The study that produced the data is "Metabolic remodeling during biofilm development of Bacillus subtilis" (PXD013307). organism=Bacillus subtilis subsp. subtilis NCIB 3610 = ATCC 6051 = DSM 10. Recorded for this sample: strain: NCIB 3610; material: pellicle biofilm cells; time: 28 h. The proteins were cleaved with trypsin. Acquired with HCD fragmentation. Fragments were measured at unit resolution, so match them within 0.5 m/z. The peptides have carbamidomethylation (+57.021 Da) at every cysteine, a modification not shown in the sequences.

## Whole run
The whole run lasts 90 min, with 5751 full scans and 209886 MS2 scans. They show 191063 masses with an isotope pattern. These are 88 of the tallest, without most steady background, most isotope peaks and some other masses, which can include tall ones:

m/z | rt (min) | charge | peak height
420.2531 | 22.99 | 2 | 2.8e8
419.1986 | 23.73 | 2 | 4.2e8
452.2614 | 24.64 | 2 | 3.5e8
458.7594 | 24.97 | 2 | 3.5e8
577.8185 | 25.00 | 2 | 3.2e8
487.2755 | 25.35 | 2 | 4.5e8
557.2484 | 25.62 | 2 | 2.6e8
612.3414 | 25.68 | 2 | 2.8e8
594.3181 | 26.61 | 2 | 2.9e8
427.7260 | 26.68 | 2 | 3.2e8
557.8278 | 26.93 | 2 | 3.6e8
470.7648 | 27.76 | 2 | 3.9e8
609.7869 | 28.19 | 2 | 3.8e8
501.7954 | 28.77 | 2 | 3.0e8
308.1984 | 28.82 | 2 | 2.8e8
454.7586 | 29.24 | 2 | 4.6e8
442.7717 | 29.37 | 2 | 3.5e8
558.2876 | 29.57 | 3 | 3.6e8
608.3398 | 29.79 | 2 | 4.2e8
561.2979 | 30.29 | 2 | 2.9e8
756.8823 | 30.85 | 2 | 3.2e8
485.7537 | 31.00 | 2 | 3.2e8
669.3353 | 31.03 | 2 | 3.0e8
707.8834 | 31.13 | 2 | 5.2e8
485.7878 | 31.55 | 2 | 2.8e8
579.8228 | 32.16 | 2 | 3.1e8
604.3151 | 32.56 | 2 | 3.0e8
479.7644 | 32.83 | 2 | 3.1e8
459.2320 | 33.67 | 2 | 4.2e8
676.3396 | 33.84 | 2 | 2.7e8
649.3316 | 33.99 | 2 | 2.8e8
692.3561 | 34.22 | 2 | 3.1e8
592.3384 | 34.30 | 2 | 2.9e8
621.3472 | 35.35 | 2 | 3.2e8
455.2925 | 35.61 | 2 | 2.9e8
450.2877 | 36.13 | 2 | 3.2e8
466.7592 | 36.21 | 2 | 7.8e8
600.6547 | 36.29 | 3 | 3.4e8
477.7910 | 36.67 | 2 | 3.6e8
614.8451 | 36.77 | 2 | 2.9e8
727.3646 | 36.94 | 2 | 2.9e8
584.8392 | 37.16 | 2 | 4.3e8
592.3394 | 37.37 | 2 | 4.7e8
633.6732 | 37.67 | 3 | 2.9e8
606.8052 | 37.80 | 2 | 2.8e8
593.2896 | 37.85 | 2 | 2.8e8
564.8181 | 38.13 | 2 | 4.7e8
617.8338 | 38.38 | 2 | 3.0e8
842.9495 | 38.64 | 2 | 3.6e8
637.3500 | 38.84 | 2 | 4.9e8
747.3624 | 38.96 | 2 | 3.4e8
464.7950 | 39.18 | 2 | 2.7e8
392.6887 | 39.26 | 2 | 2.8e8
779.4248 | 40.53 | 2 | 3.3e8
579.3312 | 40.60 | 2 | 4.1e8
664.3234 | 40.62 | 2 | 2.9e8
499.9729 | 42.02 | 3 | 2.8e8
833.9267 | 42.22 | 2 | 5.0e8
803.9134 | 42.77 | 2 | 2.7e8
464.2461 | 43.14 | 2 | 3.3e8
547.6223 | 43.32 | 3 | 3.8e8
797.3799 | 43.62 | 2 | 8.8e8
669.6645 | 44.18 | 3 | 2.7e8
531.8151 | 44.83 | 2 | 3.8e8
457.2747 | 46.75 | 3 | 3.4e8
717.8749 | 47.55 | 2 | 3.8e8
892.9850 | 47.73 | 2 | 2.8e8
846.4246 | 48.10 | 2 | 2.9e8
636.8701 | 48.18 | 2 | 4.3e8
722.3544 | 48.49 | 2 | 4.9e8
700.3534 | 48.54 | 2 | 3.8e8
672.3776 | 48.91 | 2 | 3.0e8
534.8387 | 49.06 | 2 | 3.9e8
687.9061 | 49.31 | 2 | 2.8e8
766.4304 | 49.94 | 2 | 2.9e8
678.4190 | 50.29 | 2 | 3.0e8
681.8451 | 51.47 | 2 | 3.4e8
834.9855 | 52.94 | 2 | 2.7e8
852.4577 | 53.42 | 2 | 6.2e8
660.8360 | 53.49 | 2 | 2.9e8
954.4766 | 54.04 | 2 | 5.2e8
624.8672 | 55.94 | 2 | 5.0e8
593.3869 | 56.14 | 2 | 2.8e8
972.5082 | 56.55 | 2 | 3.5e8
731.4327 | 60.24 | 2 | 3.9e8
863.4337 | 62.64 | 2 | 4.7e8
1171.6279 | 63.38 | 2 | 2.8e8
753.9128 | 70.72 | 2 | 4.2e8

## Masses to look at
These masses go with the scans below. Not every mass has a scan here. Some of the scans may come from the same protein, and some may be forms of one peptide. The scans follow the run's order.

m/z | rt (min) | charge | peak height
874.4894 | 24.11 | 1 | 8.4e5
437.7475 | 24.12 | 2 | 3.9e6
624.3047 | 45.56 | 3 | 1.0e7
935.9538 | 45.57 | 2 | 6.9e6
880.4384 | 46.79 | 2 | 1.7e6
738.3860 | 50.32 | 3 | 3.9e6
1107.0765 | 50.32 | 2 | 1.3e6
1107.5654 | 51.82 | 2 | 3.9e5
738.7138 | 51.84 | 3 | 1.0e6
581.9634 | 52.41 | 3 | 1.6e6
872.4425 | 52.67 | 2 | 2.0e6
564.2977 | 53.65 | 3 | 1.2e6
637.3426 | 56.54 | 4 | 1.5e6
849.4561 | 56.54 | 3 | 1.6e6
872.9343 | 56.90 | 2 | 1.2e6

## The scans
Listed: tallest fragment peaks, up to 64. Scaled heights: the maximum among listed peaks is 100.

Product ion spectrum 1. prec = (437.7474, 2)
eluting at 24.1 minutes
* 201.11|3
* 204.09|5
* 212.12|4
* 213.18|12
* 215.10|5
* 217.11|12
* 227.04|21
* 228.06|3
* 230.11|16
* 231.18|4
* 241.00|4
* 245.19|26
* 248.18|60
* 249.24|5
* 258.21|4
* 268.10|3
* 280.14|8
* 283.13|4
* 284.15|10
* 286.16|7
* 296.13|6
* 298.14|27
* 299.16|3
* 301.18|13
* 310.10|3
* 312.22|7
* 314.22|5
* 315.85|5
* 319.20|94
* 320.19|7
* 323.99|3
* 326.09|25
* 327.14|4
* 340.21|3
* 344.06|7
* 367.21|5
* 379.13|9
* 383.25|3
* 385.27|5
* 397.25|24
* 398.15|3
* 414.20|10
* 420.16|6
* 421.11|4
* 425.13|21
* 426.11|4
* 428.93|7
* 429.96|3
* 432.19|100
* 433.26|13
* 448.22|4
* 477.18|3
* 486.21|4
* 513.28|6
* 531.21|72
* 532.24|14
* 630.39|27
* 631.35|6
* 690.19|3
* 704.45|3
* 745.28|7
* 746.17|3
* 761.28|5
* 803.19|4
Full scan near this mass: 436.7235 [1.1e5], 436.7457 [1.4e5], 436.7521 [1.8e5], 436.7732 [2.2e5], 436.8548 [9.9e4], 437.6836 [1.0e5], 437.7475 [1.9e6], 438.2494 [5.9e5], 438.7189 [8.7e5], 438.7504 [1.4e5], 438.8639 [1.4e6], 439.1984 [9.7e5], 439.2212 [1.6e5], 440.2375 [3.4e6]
Possible peptides:
1) EDVVIATK (0.99)
Fragment assignments: 248.18 -> y2, 319.20 -> y3, 432.19 -> y4, 531.21 -> y5, 630.39 -> y6, 245.19 -> b2, 344.06 -> b3, 230.11 -> y2-H2O, 301.18 -> y3-H2O, 414.20 -> y4-H2O, 513.28 -> y5-H2O, 227.04 -> b2-H2O, 326.09 -> b3-H2O, 425.13 -> b4-H2O, 217.11 -> a2, 426.11 -> b4-H2O 13C, 433.26 -> y4 13C, 532.24 -> y5 13C, 631.35 -> y6 13C

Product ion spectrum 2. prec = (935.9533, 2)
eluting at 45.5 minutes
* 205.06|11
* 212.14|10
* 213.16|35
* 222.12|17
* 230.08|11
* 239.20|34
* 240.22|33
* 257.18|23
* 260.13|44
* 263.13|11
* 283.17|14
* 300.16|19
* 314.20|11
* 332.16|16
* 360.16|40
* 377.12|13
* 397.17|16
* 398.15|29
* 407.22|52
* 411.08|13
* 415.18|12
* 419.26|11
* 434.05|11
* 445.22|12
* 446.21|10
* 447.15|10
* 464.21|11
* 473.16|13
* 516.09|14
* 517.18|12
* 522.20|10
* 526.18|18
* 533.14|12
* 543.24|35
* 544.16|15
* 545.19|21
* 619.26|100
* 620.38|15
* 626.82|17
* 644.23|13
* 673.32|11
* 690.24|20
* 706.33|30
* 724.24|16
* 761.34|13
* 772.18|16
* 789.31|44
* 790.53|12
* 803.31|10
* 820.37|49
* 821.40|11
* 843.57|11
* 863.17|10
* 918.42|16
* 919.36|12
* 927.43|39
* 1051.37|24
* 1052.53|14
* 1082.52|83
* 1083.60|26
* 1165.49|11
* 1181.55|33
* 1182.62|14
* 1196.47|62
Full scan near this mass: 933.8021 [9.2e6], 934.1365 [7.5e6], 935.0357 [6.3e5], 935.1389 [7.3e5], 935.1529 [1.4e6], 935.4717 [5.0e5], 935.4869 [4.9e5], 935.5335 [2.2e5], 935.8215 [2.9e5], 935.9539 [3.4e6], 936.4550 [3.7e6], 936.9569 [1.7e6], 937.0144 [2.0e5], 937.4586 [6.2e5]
Possible peptides:
1) KQGNDFVFDNSPDFLK (0.99)
Fragment assignments: 260.13 -> y2, 407.22 -> y3, 522.20 -> y4, 619.26 -> y5, 706.33 -> y6, 820.37 -> y7, 1082.52 -> y9, 1181.55 -> y10, 257.18 -> b2, 314.20 -> b3, 543.24 -> b5, 690.24 -> b6, 789.31 -> b7, 1051.37 -> b9, 1165.49 -> b10, 803.31 -> y7-NH3, 239.20 -> b2-H2O, 411.08 -> b4-NH3, 526.18 -> b5-NH3, 673.32 -> b6-NH3, 761.34 -> a7, 918.42 -> b8-H2O or y8-NH3, 544.16 -> b5 13C, 620.38 -> y5 13C, 821.40 -> y7 13C, 1052.53 -> b9 13C, 1083.60 -> y9 13C, 1182.62 -> y10 13C

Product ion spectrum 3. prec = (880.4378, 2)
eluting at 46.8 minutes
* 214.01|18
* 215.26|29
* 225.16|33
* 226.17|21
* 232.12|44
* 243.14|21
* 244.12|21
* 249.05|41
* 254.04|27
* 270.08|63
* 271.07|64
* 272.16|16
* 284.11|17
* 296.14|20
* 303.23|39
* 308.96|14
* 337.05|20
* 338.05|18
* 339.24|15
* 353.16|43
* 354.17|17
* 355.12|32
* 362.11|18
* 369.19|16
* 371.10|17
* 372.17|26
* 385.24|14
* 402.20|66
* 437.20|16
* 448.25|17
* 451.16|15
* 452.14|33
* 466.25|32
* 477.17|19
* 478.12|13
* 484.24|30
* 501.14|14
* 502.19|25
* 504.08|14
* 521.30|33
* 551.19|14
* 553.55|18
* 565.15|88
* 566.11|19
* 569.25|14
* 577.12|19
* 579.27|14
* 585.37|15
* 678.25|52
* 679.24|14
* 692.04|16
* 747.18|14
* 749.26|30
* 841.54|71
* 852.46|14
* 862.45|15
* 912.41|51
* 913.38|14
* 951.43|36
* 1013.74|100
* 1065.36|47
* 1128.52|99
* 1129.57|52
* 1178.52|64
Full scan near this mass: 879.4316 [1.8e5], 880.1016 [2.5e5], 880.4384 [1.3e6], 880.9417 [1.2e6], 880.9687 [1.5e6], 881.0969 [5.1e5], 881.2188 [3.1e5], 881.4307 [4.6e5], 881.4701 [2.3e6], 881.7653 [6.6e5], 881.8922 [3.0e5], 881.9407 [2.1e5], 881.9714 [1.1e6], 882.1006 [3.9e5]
Possible peptides:
1) NGVTM(+15.99)LDTAYIYGIGR (0.99)
Fragment assignments: 232.12 -> y2, 402.20 -> y4, 678.25 -> y6, 841.54 -> y7, 912.41 -> y8, 1128.52 -> y10, 271.07 -> b3, 372.17 -> b4, 747.18 -> b7, 214.01 -> y2-H2O, 385.24 -> y4-NH3, 254.04 -> b3-NH3, 355.12 -> b4-NH3, 501.14 -> b5-H2O, 502.19 -> b5-NH3, 1065.36 -> b10-NH3, 1178.52 -> b11-NH3, 243.14 -> a3, 565.15 -> y5 or y10++, 679.24 -> y6 13C, 913.38 -> y8 13C, 1129.57 -> y10 13C

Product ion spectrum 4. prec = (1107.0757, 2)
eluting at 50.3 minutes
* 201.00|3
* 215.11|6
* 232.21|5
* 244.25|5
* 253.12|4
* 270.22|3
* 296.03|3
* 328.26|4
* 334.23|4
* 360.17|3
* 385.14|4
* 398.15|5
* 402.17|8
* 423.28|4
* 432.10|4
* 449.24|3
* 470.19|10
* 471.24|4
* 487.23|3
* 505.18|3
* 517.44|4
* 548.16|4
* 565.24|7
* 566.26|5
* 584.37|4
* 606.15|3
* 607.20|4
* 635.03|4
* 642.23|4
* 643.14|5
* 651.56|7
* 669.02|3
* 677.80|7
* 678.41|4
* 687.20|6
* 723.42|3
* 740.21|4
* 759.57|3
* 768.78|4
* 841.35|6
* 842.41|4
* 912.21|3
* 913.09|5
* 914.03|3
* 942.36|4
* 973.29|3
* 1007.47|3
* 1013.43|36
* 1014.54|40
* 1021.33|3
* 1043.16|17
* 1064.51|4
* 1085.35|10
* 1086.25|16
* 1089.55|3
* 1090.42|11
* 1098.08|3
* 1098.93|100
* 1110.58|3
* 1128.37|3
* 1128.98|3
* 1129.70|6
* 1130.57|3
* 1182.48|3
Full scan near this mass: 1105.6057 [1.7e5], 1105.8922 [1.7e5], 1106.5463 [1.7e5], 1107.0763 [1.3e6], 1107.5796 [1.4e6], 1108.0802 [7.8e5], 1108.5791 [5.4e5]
Relative to scan 3, this peptide measures about 453.28 Da heavier. The peaks in common include scan 3's y2, y4 and y6.
Possible peptides:
1) EAIRNGVTMLDTAYIYGIGR (0.99)
Fragment assignments: 232.21 -> y2, 402.17 -> y4, 565.24 -> y5, 678.41 -> y6, 1013.43 -> y9, 201.00 -> b2, 470.19 -> b4, 584.37 -> b5, 1085.35 -> b10, 215.11 -> y2-NH3, 385.14 -> y4-NH3, 548.16 -> y5-NH3, 296.03 -> b3-H2O, 723.42 -> b7-NH3, 1182.48 -> b11-H2O, 1098.93 -> prec-NH3++, 471.24 -> b4 13C

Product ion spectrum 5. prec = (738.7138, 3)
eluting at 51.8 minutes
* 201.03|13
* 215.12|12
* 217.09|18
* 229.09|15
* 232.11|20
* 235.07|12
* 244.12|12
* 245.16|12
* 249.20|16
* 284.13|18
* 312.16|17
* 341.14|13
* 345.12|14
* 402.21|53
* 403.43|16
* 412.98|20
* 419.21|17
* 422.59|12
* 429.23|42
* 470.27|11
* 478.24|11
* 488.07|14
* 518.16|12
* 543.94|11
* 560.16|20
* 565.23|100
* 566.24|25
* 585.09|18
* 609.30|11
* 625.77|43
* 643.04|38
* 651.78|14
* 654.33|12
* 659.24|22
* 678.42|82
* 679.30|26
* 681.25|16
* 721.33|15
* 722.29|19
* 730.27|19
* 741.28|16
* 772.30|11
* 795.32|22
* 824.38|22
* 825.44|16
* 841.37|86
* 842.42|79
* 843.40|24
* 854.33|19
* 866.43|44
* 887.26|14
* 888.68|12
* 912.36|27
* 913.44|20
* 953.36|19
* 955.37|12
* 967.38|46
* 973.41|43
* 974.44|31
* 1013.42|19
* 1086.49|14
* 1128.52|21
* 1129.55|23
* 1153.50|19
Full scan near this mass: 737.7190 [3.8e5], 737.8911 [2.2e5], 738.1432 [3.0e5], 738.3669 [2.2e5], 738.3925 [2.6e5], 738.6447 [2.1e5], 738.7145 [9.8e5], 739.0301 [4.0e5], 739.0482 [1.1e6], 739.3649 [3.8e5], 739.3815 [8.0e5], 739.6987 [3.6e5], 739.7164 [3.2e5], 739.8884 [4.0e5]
Compared with scan 4, this peptide measures about 0.98 Da heavier. The peaks in common include scan 4's b2, b4, y2, y4, y5, y6 and y9.
Possible peptides:
1) EAIRN(+0.98)GVTMLDTAYIYGIGR (0.90)
Fragment assignments: 232.11 -> y2, 345.12 -> y3, 402.21 -> y4, 565.23 -> y5, 678.42 -> y6, 841.37 -> y7, 912.36 -> y8, 1013.42 -> y9, 1128.52 -> y10, 201.03 -> b2, 470.27 -> b4, 741.28 -> b7, 973.41 -> b9, 1086.49 -> b10, 543.94 -> b10++, 651.78 -> b12++, 955.37 -> b9-H2O, 824.38 -> b8-H2O or y7-NH3, 566.24 -> y5 13C, 679.30 -> y6 13C, 974.44 -> b9 13C

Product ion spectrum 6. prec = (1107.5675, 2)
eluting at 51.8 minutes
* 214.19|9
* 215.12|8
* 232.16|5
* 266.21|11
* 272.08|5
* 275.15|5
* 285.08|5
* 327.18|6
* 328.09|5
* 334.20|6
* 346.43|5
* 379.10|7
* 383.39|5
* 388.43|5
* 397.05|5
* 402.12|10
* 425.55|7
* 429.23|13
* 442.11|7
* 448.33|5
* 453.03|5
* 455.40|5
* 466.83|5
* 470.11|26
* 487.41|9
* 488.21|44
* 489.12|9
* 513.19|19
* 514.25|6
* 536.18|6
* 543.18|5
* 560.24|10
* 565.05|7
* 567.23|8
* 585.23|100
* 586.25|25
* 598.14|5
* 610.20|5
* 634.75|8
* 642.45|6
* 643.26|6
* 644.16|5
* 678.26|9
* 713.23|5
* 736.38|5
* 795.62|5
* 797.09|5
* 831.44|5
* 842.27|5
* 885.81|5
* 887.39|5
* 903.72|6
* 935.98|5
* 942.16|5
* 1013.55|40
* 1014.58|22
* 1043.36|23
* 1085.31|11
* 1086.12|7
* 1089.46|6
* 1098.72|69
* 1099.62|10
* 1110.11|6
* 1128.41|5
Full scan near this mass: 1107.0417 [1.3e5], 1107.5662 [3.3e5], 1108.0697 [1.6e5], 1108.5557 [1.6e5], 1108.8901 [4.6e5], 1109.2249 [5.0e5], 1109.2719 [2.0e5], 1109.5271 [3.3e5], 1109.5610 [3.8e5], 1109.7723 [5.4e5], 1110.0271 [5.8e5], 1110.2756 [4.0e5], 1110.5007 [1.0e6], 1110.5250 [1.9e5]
Same neutral mass as scan 5, at another charge and at about the same time. Recurring here: that scan's b4, y2, y4, y6, y9 and y10.
Possible peptides:
1) EAIRN(+0.98)GVTMLDTAYIYGIGR (0.98)
Fragment assignments: 232.16 -> y2, 402.12 -> y4, 678.26 -> y6, 1013.55 -> y9, 1128.41 -> y10, 1043.36 -> y19++, 470.11 -> b4, 585.23 -> b5, 842.27 -> b8, 327.18 -> y3-H2O, 567.23 -> b5-H2O, 442.11 -> a4, 713.23 -> a7, 1098.72 -> prec-H2O++, 586.25 -> b5 13C, 1014.58 -> y9 13C

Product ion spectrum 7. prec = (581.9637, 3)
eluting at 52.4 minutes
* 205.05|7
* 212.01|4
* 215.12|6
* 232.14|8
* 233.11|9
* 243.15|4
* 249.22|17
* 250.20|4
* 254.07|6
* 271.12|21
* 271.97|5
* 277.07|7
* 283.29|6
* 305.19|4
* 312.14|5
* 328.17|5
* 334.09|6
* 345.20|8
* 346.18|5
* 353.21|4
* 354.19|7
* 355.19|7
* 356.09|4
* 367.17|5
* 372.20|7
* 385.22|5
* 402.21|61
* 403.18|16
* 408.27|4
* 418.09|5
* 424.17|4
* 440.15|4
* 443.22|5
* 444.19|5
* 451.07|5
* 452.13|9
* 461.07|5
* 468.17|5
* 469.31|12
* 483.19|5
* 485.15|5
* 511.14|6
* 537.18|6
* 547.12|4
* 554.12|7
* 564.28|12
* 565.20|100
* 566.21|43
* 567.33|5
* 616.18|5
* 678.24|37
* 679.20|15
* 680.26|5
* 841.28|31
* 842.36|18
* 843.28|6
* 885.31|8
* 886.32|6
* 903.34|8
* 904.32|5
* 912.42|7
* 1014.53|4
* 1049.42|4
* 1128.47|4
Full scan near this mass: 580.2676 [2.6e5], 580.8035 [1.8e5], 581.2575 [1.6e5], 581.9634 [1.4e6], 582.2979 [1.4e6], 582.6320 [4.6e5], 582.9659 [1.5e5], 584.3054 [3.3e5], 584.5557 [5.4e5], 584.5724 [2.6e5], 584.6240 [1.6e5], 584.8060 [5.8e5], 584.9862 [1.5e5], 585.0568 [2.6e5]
Against scan 3, the neutral mass is about 15.99 Da lighter. The peaks in common include that scan's b3, b4, y2, y4, y6, y7, y8 and y10.
Possible peptides:
1) NGVTMLDTAYIYGIGR (0.99)
Fragment assignments: 232.14 -> y2, 345.20 -> y3, 402.21 -> y4, 565.20 -> y5, 678.24 -> y6, 841.28 -> y7, 912.42 -> y8, 1128.47 -> y10, 271.12 -> b3, 372.20 -> b4, 616.18 -> b6, 903.34 -> b9, 452.13 -> b9++, 328.17 -> y3-NH3, 385.22 -> y4-NH3, 254.07 -> b3-NH3, 354.19 -> b4-H2O, 485.15 -> b5-H2O, 1049.42 -> b10-NH3, 243.15 -> a3, 403.18 -> y4 13C, 566.21 -> y5 13C, 679.20 -> y6 13C, 842.36 -> y7 13C, 904.32 -> b9 13C

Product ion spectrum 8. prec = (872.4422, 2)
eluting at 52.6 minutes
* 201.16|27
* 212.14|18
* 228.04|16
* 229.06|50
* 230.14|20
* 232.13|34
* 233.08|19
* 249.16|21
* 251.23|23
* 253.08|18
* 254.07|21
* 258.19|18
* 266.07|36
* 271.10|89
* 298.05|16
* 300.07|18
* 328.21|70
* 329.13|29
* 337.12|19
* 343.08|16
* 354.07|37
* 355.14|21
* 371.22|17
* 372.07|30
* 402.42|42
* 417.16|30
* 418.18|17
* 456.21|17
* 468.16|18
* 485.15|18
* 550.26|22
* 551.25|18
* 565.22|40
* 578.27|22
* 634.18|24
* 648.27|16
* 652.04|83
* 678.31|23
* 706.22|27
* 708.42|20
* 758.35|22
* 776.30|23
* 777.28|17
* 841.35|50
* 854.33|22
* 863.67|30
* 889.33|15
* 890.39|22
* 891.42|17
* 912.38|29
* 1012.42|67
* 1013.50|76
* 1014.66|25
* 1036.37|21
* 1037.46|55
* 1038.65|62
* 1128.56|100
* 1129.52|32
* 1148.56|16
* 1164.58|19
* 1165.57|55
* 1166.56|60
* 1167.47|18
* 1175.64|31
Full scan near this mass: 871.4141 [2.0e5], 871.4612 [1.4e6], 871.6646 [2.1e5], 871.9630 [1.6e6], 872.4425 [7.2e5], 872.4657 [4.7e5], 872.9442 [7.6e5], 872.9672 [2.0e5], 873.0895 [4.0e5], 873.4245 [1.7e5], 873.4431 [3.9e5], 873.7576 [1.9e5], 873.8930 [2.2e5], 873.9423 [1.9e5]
Same neutral mass as scan 7, at another charge and at about the same time. Recurring here: that scan's b4, y2, y4, y5, y6, y7, y8 and y10.
Possible peptides:
1) NGVTMLDTAYIYGIGR (0.99)
Fragment assignments: 232.13 -> y2, 402.42 -> y4, 565.22 -> y5, 678.31 -> y6, 841.35 -> y7, 912.38 -> y8, 1013.50 -> y9, 1128.56 -> y10, 271.10 -> b3, 372.07 -> b4, 253.08 -> b3-H2O, 254.07 -> b3-NH3, 354.07 -> b4-H2O, 485.15 -> b5-H2O, 863.67 -> prec-H2O++, 1014.66 -> y9 13C, 1129.52 -> y10 13C

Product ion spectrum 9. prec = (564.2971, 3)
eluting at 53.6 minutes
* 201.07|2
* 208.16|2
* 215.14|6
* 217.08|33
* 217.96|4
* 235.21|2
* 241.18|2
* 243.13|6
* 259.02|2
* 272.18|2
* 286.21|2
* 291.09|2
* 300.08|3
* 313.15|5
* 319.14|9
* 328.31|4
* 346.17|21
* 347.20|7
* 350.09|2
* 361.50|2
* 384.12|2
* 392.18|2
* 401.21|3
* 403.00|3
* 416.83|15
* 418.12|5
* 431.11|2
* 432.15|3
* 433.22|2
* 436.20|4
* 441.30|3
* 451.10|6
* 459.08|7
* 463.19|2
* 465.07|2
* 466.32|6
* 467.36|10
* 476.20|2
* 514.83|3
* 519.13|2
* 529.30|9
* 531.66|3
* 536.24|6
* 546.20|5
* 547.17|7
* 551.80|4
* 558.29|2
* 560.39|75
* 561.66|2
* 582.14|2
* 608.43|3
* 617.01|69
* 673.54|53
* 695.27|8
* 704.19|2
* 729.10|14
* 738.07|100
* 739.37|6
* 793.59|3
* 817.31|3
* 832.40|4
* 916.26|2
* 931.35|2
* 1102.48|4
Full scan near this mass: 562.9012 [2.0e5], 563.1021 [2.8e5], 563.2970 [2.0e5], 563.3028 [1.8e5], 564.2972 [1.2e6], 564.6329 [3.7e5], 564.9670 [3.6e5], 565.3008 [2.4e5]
Possible peptides:
1) SEELIGEVLREFNR (0.99)
Fragment assignments: 436.20 -> y3, 467.36 -> y7++, 560.39 -> y9++, 617.01 -> y10++, 673.54 -> y11++, 738.07 -> y12++, 217.08 -> b2, 346.17 -> b3, 729.10 -> y12-H2O++, 529.30 -> y13-H2O+++

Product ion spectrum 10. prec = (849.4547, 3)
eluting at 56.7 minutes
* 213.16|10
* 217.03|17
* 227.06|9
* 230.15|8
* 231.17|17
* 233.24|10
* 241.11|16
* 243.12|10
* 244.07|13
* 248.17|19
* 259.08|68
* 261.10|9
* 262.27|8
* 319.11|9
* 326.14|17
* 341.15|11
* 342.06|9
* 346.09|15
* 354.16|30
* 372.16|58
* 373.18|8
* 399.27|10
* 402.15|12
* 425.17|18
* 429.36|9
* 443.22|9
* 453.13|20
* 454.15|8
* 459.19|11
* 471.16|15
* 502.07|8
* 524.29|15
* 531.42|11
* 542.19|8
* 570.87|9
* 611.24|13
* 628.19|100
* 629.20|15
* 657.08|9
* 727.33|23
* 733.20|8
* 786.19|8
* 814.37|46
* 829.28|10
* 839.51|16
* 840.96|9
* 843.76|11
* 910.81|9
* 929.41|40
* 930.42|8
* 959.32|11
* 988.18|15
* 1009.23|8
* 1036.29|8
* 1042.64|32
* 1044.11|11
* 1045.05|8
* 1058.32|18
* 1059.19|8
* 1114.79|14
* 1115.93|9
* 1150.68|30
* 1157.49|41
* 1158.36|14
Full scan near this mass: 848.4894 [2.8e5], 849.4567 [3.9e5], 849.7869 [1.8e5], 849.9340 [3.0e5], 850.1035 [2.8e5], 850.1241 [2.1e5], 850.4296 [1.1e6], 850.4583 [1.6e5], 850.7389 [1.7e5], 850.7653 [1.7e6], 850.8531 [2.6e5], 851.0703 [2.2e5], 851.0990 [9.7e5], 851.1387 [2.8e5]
Relative to scan 9, the neutral mass is about 855.47 Da heavier. The peaks in common include that scan's b2 and b3. Moved by the same mass, divided by the ion's charge: that scan's y9++ to 988.18 (y17++ here).
Possible peptides:
1) SEELIGEVLREFNREDVVIATK (0.99)
Fragment assignments: 248.17 -> y2, 319.11 -> y3, 531.42 -> y5, 988.18 -> y17++, 217.03 -> b2, 346.09 -> b3, 459.19 -> b4, 628.19 -> b11++, 1058.32 -> b18++, 1114.79 -> b19++, 231.17 -> y2-NH3, 727.33 -> y7-H2O, 611.24 -> b6-H2O, 230.15 -> y2-H2O or b4++, 959.32 -> b16++ or y16++, 843.76 -> prec-H2O+++

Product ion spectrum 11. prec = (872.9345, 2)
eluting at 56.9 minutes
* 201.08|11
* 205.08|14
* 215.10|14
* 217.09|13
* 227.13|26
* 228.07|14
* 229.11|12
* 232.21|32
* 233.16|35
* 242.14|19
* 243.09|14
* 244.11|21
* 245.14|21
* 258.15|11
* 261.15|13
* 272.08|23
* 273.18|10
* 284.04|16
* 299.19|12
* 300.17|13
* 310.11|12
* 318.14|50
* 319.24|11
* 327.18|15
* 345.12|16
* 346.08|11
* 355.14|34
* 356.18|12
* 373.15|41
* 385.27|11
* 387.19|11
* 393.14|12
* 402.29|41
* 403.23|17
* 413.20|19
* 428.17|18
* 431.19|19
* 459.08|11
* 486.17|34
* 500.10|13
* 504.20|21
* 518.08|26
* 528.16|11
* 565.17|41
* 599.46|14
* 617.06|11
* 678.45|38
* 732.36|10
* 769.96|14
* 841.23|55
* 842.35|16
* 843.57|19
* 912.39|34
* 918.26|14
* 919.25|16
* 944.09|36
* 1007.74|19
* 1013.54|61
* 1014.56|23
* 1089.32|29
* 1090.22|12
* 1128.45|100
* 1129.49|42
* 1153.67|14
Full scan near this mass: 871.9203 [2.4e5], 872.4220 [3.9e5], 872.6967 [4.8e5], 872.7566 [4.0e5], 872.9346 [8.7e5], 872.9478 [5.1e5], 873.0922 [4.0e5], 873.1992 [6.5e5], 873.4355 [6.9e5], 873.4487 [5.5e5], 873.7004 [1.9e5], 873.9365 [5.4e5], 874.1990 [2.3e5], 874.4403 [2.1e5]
Compared with scan 8, this peptide measures about 0.98 Da heavier. Recurring here: that scan's y2, y4, y5, y6, y7, y8, y9 and y10.
Possible peptides:
1) N(+0.98)GVTMLDTAYIYGIGR (0.98)
Fragment assignments: 232.21 -> y2, 402.29 -> y4, 565.17 -> y5, 678.45 -> y6, 841.23 -> y7, 912.39 -> y8, 1013.54 -> y9, 1128.45 -> y10, 272.08 -> b3, 373.15 -> b4, 504.20 -> b5, 732.36 -> b7, 215.10 -> y2-NH3, 327.18 -> y3-H2O, 385.27 -> y4-NH3, 355.14 -> b4-H2O, 486.17 -> b5-H2O, 244.11 -> a3, 345.12 -> y3 or a4, 842.35 -> y7 13C, 1014.56 -> y9 13C, 1129.49 -> y10 13C

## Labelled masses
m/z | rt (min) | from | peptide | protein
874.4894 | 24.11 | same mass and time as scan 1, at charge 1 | EDVVIATK | iolS
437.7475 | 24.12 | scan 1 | EDVVIATK | iolS
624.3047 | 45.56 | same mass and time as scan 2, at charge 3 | KQGNDFVFDNSPDFLK | iolS
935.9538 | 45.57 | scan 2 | KQGNDFVFDNSPDFLK | iolS
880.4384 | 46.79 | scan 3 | NGVTM(+15.99)LDTAYIYGIGR | iolS
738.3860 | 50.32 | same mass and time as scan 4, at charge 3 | EAIRNGVTMLDTAYIYGIGR | iolS
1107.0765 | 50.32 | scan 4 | EAIRNGVTMLDTAYIYGIGR | iolS
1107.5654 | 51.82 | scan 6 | EAIRN(+0.98)GVTMLDTAYIYGIGR | iolS
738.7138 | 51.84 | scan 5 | EAIRN(+0.98)GVTMLDTAYIYGIGR | iolS
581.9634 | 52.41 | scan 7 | NGVTMLDTAYIYGIGR | iolS
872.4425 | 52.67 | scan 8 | NGVTMLDTAYIYGIGR | iolS
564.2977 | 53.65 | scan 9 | SEELIGEVLREFNR | iolS
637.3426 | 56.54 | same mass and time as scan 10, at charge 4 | SEELIGEVLREFNREDVVIATK | iolS
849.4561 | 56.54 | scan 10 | SEELIGEVLREFNREDVVIATK | iolS
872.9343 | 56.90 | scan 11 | N(+0.98)GVTMLDTAYIYGIGR | iolS

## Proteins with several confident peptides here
- Scans 1, 2, 3, 4, 5, 6, 7, 8, 9, 10 and 11: 6 peptides of Aldo-keto reductase IolS (iolS, P46336). These scans cover residues 43-84 and 89-104 of its 310 residues.